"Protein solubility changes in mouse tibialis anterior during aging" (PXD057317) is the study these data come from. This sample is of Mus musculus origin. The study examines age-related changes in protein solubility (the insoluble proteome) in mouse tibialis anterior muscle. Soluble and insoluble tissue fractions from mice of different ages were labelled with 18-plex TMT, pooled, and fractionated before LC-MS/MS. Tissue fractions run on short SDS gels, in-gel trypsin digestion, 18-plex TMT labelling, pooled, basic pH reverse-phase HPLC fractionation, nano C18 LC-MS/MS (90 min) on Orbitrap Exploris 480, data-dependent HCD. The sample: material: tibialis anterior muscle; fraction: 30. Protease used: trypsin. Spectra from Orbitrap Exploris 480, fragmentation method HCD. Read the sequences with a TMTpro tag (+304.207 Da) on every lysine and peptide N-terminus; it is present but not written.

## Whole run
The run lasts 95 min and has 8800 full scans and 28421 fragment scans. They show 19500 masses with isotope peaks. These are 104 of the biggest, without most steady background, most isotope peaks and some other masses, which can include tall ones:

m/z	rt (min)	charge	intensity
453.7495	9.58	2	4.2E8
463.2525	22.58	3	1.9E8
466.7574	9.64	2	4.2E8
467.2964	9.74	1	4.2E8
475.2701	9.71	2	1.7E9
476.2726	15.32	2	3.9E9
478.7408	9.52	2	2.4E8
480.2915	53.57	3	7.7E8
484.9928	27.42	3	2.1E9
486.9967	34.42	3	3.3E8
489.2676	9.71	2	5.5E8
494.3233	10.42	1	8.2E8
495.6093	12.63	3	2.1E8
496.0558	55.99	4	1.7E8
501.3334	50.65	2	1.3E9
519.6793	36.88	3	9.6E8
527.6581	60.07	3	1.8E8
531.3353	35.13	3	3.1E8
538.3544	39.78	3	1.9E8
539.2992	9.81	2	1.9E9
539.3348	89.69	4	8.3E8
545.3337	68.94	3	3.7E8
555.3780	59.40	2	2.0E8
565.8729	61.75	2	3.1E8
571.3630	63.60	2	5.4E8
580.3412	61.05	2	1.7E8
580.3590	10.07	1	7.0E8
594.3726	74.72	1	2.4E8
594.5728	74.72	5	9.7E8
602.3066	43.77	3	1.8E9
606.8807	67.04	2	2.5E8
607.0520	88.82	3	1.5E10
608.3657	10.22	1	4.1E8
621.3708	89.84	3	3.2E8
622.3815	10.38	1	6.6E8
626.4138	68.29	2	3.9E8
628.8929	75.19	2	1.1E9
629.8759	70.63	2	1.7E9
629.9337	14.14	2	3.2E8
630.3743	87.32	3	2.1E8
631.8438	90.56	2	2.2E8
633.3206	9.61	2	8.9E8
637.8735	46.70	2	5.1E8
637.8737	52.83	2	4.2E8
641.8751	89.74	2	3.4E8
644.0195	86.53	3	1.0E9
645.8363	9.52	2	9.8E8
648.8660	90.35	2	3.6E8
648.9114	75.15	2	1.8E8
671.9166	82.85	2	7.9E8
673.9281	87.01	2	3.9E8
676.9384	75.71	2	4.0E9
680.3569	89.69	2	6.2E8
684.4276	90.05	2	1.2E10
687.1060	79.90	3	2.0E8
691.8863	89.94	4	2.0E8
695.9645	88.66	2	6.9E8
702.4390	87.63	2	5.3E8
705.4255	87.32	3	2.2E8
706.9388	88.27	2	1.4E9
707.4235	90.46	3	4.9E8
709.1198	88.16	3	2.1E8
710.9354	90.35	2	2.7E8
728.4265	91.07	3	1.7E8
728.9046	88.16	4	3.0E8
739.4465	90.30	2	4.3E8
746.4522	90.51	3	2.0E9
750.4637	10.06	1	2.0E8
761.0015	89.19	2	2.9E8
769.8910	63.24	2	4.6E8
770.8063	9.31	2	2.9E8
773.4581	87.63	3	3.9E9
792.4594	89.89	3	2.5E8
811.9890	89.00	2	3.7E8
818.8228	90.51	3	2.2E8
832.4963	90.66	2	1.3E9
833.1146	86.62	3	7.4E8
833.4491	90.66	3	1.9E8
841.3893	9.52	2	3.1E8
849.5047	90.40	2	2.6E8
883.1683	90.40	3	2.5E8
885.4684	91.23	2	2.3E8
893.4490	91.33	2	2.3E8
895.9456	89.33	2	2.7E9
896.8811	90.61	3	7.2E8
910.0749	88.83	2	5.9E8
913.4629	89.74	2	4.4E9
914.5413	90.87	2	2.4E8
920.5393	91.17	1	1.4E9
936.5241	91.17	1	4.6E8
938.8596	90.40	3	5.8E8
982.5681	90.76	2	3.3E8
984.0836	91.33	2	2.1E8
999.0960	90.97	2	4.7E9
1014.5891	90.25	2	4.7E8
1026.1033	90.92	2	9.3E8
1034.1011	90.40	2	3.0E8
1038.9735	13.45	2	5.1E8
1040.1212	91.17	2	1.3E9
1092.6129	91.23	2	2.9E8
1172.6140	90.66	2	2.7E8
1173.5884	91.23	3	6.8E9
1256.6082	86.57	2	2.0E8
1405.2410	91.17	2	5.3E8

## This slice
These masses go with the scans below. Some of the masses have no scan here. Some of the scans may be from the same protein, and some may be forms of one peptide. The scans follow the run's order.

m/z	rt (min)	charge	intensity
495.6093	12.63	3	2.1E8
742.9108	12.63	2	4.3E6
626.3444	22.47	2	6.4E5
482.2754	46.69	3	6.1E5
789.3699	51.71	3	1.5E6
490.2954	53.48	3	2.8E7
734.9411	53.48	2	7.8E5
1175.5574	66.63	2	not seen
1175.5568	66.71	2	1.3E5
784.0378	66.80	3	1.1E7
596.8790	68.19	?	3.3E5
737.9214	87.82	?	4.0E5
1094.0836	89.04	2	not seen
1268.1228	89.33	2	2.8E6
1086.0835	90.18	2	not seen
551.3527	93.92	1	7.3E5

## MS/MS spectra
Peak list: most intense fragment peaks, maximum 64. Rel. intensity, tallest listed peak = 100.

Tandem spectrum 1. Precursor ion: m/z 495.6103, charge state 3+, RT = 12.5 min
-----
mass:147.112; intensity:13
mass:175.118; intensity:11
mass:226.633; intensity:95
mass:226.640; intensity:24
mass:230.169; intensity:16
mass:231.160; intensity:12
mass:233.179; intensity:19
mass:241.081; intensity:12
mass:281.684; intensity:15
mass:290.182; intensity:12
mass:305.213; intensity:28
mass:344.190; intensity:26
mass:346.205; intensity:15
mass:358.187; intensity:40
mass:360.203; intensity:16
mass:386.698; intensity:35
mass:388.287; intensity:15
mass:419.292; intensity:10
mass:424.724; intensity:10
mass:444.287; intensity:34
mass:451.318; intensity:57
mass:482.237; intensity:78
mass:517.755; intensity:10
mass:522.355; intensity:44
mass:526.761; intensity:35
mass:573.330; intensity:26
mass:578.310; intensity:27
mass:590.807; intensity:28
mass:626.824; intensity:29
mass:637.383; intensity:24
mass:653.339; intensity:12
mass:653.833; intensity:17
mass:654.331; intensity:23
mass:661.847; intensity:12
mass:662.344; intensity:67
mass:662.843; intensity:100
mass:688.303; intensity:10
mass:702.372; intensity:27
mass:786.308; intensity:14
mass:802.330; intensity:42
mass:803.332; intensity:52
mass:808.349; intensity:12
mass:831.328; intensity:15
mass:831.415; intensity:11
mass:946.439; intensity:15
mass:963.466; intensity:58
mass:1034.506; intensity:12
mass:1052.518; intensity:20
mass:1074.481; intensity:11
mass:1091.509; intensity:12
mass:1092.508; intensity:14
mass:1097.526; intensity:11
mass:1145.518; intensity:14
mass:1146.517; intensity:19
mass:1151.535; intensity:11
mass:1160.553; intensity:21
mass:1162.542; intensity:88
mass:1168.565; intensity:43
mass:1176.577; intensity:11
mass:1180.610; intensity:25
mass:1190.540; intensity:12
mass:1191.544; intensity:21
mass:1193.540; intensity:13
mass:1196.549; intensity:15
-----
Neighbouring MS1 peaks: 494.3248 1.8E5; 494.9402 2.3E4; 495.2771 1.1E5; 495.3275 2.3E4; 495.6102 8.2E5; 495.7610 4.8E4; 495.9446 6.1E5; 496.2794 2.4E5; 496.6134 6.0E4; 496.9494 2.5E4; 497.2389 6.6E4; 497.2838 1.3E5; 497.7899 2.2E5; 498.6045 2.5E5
What it could be:
  REEEDAK - almost certain, 99%
From: Isoform B3e17 of Troponin T, fast skeletal muscle (Tnnt3, Q9QZ47-10) (or a close relative)
Interpreted peaks:
482.237 b5^2
963.466 b5
451.318 y1
522.355 y2
305.213 cleaved tag
702.372 b3-NH3
573.330 b2-NH3
637.383 y3
360.203 b3^2
946.439 b5-NH3
1034.506 b6
231.160 b1^2
831.415 b4-NH3
424.724 b4^2
517.755 b6^2

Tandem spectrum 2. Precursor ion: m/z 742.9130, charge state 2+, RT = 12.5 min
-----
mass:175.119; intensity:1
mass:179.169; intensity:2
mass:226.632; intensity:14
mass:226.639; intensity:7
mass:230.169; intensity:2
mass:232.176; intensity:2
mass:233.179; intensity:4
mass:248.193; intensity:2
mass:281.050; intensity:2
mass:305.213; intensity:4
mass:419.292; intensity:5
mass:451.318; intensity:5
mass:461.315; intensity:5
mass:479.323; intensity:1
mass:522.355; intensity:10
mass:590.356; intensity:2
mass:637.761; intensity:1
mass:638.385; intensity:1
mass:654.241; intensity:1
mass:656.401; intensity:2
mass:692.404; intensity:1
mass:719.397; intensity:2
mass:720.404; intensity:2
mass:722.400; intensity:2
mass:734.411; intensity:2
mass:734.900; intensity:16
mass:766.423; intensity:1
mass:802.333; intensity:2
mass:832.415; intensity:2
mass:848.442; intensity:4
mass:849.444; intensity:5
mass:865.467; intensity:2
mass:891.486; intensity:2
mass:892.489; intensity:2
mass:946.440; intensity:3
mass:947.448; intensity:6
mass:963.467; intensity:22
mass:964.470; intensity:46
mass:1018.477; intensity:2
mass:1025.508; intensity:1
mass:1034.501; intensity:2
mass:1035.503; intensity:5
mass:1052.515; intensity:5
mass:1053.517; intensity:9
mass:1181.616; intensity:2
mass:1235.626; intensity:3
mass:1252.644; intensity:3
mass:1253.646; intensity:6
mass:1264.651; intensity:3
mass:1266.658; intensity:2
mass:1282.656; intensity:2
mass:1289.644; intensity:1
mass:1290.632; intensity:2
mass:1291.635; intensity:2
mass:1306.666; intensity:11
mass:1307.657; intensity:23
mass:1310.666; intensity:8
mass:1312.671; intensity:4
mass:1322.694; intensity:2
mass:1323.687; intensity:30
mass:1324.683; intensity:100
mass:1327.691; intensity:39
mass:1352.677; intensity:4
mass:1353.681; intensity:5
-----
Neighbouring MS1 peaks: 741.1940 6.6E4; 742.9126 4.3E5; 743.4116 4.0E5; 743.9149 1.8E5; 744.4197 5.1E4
The same neutral mass as scan 1, at another charge and at about the same time. Recurring here: that scan's b5, b6, y1 and y2.
What it could be:
  REEEDAK - highly likely, 90%
From: Isoform B3e17 of Troponin T, fast skeletal muscle (Tnnt3, Q9QZ47-10) (or a close relative)
Interpreted peaks:
963.467 b5
522.355 y2
461.315 b1
451.318 y1
305.213 cleaved tag
848.442 b4
946.440 b5-NH3
719.397 b3
1034.501 b6
590.356 b2
766.423 y4

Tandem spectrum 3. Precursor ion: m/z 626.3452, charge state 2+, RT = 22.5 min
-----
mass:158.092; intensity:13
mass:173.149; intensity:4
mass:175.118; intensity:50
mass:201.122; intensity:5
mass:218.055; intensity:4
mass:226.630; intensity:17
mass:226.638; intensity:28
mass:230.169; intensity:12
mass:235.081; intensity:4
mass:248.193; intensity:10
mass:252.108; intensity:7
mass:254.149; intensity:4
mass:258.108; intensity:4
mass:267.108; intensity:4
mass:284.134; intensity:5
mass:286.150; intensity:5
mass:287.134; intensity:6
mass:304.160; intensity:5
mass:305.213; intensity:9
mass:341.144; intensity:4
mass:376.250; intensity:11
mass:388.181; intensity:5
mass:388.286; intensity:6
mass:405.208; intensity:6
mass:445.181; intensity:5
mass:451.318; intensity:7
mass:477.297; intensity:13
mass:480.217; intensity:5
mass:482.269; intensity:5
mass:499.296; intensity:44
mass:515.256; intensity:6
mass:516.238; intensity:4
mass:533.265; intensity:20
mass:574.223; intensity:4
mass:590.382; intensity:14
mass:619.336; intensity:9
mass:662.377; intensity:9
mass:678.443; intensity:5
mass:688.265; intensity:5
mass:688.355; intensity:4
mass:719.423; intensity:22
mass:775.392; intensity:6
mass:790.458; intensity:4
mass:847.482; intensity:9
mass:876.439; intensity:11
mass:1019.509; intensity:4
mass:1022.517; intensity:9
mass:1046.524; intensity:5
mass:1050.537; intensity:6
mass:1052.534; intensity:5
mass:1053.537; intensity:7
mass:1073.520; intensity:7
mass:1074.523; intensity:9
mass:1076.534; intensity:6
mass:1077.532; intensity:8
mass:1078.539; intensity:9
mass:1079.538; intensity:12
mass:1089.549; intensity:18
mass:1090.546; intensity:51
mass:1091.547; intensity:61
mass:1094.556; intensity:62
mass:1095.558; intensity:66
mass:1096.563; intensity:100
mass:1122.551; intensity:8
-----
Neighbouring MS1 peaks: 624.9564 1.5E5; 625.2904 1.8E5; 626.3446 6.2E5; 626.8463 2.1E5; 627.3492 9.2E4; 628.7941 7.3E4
What it could be:
  ATLEQTER - almost certain, 99%
From: Myosin-1 (Myh1, Q5SX40) (or a close relative)
Interpreted peaks:
175.118 y1
719.423 b4
533.265 y4
590.382 b3
158.092 y1-NH3
477.297 b2
876.439 y7
376.250 b1
847.482 b5
305.213 cleaved tag
775.392 y6
287.134 y2-NH3
515.256 y4-H2O
405.208 y3
388.181 y3-NH3
286.150 y2-H2O
304.160 y2
516.238 y4-NH3

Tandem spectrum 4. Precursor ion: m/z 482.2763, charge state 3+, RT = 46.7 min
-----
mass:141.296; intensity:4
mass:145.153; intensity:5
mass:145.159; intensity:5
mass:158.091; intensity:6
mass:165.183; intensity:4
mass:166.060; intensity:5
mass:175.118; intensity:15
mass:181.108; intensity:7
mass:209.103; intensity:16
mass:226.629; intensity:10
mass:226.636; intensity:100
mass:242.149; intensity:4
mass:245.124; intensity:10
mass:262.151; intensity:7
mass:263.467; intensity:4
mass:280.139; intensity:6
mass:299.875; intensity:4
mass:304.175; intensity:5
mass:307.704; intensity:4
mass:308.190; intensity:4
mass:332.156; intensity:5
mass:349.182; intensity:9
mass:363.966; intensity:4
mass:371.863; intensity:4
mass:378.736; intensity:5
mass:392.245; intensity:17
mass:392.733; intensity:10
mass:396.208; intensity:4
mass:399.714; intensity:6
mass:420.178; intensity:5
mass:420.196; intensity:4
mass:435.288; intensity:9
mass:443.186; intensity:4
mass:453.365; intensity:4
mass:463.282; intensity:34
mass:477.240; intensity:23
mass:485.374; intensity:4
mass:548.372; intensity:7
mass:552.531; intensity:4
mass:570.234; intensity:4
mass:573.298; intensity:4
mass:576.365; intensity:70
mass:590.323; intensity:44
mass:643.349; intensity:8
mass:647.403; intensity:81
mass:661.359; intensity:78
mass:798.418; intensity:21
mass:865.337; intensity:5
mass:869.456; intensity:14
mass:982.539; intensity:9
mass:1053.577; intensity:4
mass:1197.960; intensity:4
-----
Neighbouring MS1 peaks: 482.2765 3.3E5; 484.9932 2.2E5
What it could be:
  SALAHALQSSR - almost certain, 99%
From: Myosin-1 (Myh1, Q5SX40)
Interpreted peaks:
647.403 b4
661.359 y6
576.365 b3
590.323 y5
463.282 b2
477.240 y4
798.418 y7
392.245 b1
209.103 internal AH
175.118 y1
869.456 y8
392.733 b5^2
245.124 y2-NH3
349.182 y3
982.539 y9
435.288 a2
643.349 y6-H2O
548.372 a3
181.108 internal AH-CO
262.151 y2
158.091 y1-NH3
399.714 y7^2
280.139 internal AHA
332.156 y3-NH3
573.298 y5-NH3
242.149 internal LQ
1053.577 y10

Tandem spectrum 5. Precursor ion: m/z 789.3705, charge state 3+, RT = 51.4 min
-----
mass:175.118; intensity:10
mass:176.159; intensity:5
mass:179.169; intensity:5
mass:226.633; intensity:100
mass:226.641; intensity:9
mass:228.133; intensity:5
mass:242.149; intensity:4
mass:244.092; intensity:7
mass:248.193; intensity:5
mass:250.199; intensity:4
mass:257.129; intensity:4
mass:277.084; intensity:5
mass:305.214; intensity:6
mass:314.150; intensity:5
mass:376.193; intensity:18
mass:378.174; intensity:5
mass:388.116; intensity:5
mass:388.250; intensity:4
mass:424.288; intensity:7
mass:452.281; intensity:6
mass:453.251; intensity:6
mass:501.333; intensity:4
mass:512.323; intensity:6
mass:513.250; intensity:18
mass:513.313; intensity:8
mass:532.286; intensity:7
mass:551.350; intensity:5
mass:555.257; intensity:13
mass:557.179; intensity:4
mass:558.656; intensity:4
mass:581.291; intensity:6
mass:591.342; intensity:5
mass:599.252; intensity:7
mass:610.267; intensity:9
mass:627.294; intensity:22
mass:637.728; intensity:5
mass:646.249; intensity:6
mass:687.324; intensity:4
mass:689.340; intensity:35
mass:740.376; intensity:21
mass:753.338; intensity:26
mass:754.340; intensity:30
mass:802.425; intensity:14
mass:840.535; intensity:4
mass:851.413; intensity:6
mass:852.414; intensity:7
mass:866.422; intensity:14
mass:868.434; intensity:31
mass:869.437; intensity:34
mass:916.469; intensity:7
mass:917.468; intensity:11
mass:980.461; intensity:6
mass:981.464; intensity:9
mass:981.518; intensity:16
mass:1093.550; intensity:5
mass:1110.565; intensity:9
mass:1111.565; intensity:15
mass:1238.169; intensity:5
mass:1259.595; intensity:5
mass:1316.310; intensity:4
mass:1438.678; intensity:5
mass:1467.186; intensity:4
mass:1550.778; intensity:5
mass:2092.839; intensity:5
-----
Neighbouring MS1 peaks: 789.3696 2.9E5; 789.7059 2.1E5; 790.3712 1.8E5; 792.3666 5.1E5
What it could be:
  M(ox)EGDLNEM(ox)EIQLNHSNR - almost certain, 99%
From: Myosin-1 (Myh1, Q5SX40) (or a close relative)
Interpreted peaks:
689.340 b4-CH4SO
869.437 y7 isotope
868.434 y7
753.338 b4
627.294 y5
740.376 y6
513.250 y4
376.193 y3
981.518 y8
802.425 b5-CH4SO
866.422 b5
175.118 y1
610.267 y5-NH3
1110.565 y9
916.469 b6-CH4SO
305.214 cleaved tag
851.413 y7-NH3
980.461 b6
581.291 b2
314.150 y5^2
257.129 y4^2

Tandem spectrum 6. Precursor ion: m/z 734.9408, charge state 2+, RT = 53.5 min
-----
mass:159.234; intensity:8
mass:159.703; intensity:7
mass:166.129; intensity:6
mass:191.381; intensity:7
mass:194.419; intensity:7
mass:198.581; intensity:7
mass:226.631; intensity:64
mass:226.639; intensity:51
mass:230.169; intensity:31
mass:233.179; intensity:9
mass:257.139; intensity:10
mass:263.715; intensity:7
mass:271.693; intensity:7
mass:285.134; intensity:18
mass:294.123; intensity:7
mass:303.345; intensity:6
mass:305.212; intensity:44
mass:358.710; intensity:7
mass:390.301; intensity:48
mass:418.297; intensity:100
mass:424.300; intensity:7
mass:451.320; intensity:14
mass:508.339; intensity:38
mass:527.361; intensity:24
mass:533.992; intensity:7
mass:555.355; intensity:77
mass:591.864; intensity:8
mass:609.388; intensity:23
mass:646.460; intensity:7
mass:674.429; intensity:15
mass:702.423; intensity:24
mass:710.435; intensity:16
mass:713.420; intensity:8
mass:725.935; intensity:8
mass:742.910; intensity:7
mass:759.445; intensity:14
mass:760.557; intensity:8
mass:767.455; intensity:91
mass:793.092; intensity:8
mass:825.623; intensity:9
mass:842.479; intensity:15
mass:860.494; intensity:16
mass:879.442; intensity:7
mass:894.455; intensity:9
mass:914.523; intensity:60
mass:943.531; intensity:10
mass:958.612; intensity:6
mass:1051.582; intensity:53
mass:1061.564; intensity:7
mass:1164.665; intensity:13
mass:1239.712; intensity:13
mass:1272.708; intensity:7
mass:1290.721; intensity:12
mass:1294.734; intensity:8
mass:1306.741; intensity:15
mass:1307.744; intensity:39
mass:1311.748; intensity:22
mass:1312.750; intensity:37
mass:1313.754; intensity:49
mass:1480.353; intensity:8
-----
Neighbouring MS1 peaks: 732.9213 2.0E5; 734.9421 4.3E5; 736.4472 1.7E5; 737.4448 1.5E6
What it could be:
  IHFGTTGK - almost certain, 99%
From: Myosin-1 (Myh1, Q5SX40) (or a close relative)
Interpreted peaks:
418.297 b1
767.455 y5
555.355 b2
914.523 y6
1051.582 y7
390.301 a1
305.212 cleaved tag
508.339 y2
527.361 a2
702.423 b3
609.388 y3
285.134 internal HF
860.494 b5
710.435 y4
674.429 a3
842.479 b5-H2O
759.445 b4
451.320 y1
943.531 b6-H2O
257.139 internal HF-CO
725.935 precursor-H2O^2

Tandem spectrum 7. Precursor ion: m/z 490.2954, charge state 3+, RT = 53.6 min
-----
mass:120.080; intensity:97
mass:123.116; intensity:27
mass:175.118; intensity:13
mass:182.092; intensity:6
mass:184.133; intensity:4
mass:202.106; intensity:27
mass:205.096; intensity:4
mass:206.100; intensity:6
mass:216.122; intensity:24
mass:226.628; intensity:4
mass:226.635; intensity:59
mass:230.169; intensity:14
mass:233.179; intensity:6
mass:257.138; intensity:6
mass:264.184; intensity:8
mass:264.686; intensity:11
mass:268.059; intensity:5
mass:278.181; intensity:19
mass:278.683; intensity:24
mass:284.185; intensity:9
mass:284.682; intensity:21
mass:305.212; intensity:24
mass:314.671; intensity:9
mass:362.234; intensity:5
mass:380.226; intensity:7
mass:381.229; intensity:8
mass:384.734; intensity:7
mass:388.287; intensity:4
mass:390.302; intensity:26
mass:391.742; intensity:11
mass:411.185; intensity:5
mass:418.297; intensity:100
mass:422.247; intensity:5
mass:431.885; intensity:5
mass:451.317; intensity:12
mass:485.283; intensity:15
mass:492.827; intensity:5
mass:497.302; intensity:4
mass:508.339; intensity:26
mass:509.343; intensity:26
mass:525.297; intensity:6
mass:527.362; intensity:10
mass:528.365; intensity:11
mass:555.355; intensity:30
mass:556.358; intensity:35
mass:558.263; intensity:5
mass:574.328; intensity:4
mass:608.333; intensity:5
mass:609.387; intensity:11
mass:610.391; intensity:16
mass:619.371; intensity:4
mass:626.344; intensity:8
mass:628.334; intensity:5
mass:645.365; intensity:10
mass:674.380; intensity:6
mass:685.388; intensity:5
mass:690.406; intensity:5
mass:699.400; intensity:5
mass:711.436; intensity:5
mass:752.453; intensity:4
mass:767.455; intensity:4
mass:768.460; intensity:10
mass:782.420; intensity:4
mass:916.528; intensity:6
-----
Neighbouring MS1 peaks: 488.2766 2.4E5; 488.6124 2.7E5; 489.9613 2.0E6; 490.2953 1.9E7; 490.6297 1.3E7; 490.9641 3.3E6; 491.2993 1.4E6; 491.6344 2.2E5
Same neutral mass as scan 6, at another charge and at about the same time. Recurring here: scan 6's b1, b2, y1, y2, y3 and y5.
What it could be:
  IHFGTTGK - almost certain, 99%
From: Myosin-1 (Myh1, Q5SX40) (or a close relative)
Interpreted peaks:
418.297 b1
120.080 imm. F
555.355 b2
508.339 y2
390.302 a1
305.212 cleaved tag
278.181 b2^2
451.317 y1
609.387 y3
527.362 a2
380.226 b4^2
767.455 y5

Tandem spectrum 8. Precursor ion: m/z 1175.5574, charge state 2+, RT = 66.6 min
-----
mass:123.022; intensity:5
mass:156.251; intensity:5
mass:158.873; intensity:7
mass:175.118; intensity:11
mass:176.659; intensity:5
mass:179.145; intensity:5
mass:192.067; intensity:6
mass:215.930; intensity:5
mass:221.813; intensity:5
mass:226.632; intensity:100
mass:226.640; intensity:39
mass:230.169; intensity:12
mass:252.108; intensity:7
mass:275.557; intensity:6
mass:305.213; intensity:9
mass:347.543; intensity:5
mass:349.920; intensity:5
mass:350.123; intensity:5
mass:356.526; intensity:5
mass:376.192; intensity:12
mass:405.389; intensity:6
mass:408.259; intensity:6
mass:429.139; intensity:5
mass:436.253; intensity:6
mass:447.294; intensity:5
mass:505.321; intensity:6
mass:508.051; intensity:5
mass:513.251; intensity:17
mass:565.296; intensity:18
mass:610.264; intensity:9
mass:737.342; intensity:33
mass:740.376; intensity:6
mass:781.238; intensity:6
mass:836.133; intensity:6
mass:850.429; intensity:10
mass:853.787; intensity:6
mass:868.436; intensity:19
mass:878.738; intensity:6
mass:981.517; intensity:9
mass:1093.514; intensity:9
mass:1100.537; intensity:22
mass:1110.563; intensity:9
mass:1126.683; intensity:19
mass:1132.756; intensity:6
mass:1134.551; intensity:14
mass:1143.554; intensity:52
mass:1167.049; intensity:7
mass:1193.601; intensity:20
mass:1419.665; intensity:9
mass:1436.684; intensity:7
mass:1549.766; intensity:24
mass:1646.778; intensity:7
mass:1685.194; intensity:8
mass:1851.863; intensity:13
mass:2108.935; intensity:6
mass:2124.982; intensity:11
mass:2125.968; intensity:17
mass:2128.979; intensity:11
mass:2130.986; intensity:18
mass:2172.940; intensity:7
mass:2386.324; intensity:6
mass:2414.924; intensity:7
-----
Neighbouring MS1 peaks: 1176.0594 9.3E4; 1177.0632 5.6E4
Relative to scan 5, the neutral mass is about 15.99 Da lighter. Recurring here: scan 5's y1, y3, y4, y6, y7, y8 and y9. Shifted by that mass: scan 5's b2 to 565.296, b4 to 737.342, b5 to 850.429.
What it could be:
  MEGDLNEM(ox)EIQLNHSNR - almost certain, 99%
From: Myosin-1 (Myh1, Q5SX40) (or a close relative)
Interpreted peaks:
1143.554 precursor-CH4SO^2
737.342 b4
1549.766 y13-CH4SO
1193.601 y10-CH4SO
868.436 y7
565.296 b2
513.251 y4
376.192 y3
175.118 y1
850.429 b5
305.213 cleaved tag
981.517 y8
1110.563 y9
610.264 y5-NH3
1093.514 b7
1167.049 precursor-NH3^2
1436.684 y12-CH4SO
408.259 a1
436.253 b1
740.376 y6

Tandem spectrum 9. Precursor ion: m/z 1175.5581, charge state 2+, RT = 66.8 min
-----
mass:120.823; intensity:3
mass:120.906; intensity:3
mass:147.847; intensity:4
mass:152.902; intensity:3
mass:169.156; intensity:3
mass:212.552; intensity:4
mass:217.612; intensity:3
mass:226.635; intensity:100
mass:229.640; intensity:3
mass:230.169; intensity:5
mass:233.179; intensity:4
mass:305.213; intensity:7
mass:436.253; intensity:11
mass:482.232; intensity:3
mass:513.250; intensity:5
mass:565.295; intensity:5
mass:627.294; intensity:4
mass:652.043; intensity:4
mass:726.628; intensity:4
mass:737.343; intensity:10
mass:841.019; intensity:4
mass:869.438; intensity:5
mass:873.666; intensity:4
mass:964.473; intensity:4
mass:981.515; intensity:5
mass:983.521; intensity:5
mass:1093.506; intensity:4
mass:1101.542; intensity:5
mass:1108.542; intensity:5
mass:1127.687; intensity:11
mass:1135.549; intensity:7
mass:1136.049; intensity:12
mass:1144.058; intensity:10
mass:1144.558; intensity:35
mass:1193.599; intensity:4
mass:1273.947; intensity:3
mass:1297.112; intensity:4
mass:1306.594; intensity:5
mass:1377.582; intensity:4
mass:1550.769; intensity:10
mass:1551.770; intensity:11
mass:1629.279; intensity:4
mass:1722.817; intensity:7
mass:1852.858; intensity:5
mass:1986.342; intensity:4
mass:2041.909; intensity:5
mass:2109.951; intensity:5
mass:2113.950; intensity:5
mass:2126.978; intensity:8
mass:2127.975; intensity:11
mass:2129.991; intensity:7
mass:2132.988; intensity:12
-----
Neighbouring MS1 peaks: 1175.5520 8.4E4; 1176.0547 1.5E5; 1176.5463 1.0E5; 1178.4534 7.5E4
The same precursor as scan 8 and at about the same time. Shared peaks include scan 8's b1, b2, b4, b7, y4 and y8.
What it could be:
  MEGDLNEM(ox)EIQLNHSNR - highly likely, 90%
From: Myosin-1 (Myh1, Q5SX40) (or a close relative)
Interpreted peaks:
436.253 b1
737.343 b4
305.213 cleaved tag
981.515 y8
565.295 b2
513.250 y4
627.294 y5
1193.599 y10-CH4SO
1093.506 b7
964.473 b6

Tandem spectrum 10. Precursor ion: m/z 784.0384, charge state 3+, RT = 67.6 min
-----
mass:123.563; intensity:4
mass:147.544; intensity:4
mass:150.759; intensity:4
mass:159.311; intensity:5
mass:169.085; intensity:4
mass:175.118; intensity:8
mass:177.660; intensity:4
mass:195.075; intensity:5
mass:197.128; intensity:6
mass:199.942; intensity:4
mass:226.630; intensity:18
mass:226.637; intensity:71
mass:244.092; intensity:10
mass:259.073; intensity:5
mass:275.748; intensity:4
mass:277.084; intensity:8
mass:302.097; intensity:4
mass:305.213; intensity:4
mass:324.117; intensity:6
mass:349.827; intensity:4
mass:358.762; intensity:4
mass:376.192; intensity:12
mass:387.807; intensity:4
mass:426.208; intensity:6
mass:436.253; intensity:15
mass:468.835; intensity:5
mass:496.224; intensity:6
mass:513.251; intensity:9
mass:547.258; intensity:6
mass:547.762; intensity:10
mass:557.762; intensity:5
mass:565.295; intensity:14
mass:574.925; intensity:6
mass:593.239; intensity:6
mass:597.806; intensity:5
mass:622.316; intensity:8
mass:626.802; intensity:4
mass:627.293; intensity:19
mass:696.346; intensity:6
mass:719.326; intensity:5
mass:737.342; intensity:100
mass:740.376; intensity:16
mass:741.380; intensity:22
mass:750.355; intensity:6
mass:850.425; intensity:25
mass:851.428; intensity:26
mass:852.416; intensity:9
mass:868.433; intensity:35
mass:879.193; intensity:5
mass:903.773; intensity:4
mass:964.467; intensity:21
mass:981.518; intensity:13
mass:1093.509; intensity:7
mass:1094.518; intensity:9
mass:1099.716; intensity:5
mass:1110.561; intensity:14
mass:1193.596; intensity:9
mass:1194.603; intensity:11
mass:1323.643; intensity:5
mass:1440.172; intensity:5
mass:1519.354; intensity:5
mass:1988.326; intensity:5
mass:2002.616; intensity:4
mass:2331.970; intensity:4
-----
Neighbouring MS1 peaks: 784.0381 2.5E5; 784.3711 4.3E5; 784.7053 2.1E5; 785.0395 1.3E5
Same neutral mass as scan 8, in a different charge state. Recurring here: scan 8's b7, y1, y3, y4, y6, y7, y8 and y9.
What it could be:
  MEGDLNEM(ox)EIQLNHSNR - almost certain, 99%
From: Myosin-1 (Myh1, Q5SX40) (or a close relative)
Interpreted peaks:
737.342 b4
868.433 y7
851.428 b5 isotope
850.425 b5
964.467 b6
627.293 y5
740.376 y6
436.253 b1
565.295 b2
1110.561 y9
981.518 y8
376.192 y3
1194.603 y10-CH4SO isotope
244.092 internal NE
1193.596 y10-CH4SO
513.251 y4
1094.518 b7 isotope
622.316 b3
277.084 internal EM(ox)
175.118 y1
1093.509 b7
496.224 y4-NH3
426.208 y7-NH3^2
719.326 b4-H2O
259.073 internal EM(ox)-H2O
305.213 cleaved tag
302.097 internal EGD

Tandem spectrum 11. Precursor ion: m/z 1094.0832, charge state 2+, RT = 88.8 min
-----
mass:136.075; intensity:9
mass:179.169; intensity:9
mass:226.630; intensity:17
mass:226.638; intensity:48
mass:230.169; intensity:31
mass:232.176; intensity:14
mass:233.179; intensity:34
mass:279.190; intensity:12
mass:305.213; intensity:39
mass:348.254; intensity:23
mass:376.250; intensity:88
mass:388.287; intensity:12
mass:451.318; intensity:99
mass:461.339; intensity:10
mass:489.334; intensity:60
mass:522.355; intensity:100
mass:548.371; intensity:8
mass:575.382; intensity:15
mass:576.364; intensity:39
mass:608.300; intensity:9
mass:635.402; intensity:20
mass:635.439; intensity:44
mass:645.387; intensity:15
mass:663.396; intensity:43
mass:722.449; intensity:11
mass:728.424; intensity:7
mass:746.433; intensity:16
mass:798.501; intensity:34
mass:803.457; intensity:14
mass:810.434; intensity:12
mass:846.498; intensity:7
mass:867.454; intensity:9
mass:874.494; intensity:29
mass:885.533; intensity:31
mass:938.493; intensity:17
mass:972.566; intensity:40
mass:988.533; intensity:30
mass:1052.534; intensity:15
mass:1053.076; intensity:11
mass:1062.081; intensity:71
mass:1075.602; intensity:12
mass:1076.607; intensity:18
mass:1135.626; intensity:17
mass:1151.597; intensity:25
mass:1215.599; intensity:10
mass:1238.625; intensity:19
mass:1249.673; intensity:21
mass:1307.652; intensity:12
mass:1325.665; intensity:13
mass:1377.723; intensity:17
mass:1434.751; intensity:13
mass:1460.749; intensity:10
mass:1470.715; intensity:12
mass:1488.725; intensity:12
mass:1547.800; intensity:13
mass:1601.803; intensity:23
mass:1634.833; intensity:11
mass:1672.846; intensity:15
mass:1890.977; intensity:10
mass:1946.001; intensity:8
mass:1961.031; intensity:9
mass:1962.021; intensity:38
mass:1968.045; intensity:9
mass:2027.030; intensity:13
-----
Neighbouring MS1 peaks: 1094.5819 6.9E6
What it could be:
  ALSSM(ox)GANYSSYLAK - almost certain, 99%
From: Isoform B3e17 of Troponin T, fast skeletal muscle (Tnnt3, Q9QZ47-10) (or a close relative)
Interpreted peaks:
522.355 y2
451.318 y1
376.250 b1
1062.081 precursor-CH4SO^2
489.334 b2
635.439 y3
663.396 b4
972.566 y6
305.213 cleaved tag
576.364 b3
798.501 y4
885.533 y5
988.533 b8-CH4SO
874.494 b7-CH4SO
1151.597 b9-CH4SO
1601.803 b13-CH4SO
348.254 a1
1249.673 y8
635.402 a4
1238.625 b10-CH4SO
1377.723 y10
938.493 b7
1135.626 y7
746.433 b5-CH4SO
645.387 b4-H2O
1672.846 b14-CH4SO
1052.534 b8
803.457 b6-CH4SO
1325.665 b11-CH4SO
1547.800 y12-CH4SO
1488.725 b12-CH4SO
810.434 b5
1634.833 y13-CH4SO
1215.599 b9
461.339 a2
136.075 imm. Y
867.454 b6
548.371 a3

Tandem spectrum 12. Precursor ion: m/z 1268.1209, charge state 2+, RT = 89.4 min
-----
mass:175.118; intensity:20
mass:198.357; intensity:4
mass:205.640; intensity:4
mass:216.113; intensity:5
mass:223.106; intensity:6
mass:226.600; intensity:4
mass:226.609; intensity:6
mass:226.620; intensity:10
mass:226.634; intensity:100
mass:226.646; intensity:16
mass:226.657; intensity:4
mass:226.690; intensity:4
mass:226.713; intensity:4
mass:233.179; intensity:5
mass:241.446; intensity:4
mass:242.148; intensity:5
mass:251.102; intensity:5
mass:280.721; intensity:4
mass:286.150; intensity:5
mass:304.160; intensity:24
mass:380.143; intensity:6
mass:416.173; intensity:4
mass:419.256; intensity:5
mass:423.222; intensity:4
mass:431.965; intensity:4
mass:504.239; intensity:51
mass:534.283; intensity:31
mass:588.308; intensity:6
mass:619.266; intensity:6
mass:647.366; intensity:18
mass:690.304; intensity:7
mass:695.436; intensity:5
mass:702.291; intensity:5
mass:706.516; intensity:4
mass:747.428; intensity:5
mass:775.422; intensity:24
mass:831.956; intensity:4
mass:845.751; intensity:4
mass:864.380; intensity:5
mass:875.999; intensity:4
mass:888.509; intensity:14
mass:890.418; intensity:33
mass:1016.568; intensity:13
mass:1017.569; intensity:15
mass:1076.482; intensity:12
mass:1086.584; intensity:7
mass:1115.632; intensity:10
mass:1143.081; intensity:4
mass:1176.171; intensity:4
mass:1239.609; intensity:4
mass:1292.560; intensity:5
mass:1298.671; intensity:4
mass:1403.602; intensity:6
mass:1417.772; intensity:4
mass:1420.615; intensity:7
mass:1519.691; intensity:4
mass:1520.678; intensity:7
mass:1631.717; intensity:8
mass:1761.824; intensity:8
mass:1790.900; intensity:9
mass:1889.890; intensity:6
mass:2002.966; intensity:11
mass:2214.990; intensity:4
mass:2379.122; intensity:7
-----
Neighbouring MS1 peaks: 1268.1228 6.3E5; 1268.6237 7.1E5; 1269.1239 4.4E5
What it could be:
  NDLQLQVQSEADSLADAEER - almost certain, 99%
From: Myosin-1 (Myh1, Q5SX40) (or a close relative)
Interpreted peaks:
504.239 y4
890.418 y8
534.283 b2
304.160 y2
775.422 b4
175.118 y1
647.366 b3
1017.569 b6 isotope
888.509 b5
1016.568 b6
1076.482 y10
1115.632 b7
690.304 y6
1420.615 y13
619.266 y5
419.256 b1
286.150 y2-H2O
747.428 a4
1292.560 y12
702.291 y13-NH3^2
242.148 internal LQ
1519.691 y14
416.173 y3-NH3

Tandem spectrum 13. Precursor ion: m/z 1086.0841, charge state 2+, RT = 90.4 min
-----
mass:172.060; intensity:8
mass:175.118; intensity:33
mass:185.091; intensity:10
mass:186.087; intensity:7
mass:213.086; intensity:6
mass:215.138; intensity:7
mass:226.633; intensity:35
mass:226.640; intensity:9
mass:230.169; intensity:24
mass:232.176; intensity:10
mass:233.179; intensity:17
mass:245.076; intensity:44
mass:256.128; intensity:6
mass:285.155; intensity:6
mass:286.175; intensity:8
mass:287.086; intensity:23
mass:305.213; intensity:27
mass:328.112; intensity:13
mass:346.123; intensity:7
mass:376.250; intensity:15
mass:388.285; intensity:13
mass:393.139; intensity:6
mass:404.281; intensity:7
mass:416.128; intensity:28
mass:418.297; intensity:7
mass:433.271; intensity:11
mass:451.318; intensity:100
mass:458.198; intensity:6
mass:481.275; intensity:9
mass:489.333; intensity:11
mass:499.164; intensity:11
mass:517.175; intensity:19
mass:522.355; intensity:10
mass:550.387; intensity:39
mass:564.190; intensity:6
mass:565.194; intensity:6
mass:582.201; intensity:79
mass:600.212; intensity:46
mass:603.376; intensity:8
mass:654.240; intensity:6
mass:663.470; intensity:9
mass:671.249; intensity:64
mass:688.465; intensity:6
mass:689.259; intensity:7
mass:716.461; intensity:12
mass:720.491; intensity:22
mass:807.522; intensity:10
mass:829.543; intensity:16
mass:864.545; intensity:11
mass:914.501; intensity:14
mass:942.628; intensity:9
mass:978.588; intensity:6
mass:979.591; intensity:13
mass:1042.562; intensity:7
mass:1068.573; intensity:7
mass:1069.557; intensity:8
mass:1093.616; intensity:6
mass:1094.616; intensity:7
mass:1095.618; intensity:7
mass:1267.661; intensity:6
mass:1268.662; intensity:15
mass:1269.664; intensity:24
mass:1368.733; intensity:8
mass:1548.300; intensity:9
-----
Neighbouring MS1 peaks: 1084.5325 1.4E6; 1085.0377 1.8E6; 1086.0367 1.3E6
Relative to scan 11, this peptide measures about 16.00 Da lighter. Shared peaks include scan 11's b1, b2, y1 and y2.
What it could be:
  ALSSMGANYSSYLAK - highly likely, 90%
From: Isoform B3e17 of Troponin T, fast skeletal muscle (Tnnt3, Q9QZ47-10) (or a close relative)
Interpreted peaks:
451.318 y1
305.213 cleaved tag
376.250 b1
489.333 b2
522.355 y2

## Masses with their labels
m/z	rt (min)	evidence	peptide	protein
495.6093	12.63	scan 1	REEEDAK	Tnnt3 (or a close relative)
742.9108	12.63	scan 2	REEEDAK	Tnnt3 (or a close relative)
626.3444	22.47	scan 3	ATLEQTER	Myh1 (or a close relative)
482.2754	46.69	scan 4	SALAHALQSSR	Myh1
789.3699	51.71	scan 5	M(ox)EGDLNEM(ox)EIQLNHSNR	Myh1 (or a close relative)
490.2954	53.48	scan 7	IHFGTTGK	Myh1 (or a close relative)
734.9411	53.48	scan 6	IHFGTTGK	Myh1 (or a close relative)
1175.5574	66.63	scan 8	MEGDLNEM(ox)EIQLNHSNR	Myh1 (or a close relative)
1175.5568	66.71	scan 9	MEGDLNEM(ox)EIQLNHSNR	Myh1 (or a close relative)
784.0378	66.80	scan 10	MEGDLNEM(ox)EIQLNHSNR	Myh1 (or a close relative)
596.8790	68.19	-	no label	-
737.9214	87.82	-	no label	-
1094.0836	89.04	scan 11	ALSSM(ox)GANYSSYLAK	Tnnt3 (or a close relative)
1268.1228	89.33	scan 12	NDLQLQVQSEADSLADAEER	Myh1 (or a close relative)
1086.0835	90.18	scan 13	ALSSMGANYSSYLAK	Tnnt3 (or a close relative)
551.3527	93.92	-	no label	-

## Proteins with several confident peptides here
- Scans 1, 2, 11 and 13: 2 peptides of Isoform B3e17 of Troponin T, fast skeletal muscle (Tnnt3, Q9QZ47-10). These scans cover residues 118-124 and 136-150 of its 248 residues. Each could also come from a close relative.
- Scans 3, 4, 5, 6, 7, 8, 9, 10 and 12: 5 peptides of Myosin-1 (Myh1, Q5SX40). These scans cover residues 253-260, 892-911, 1334-1344, 1625-1641 and 1697-1704 of its 1942 residues. 4 of the peptides could also come from a close relative.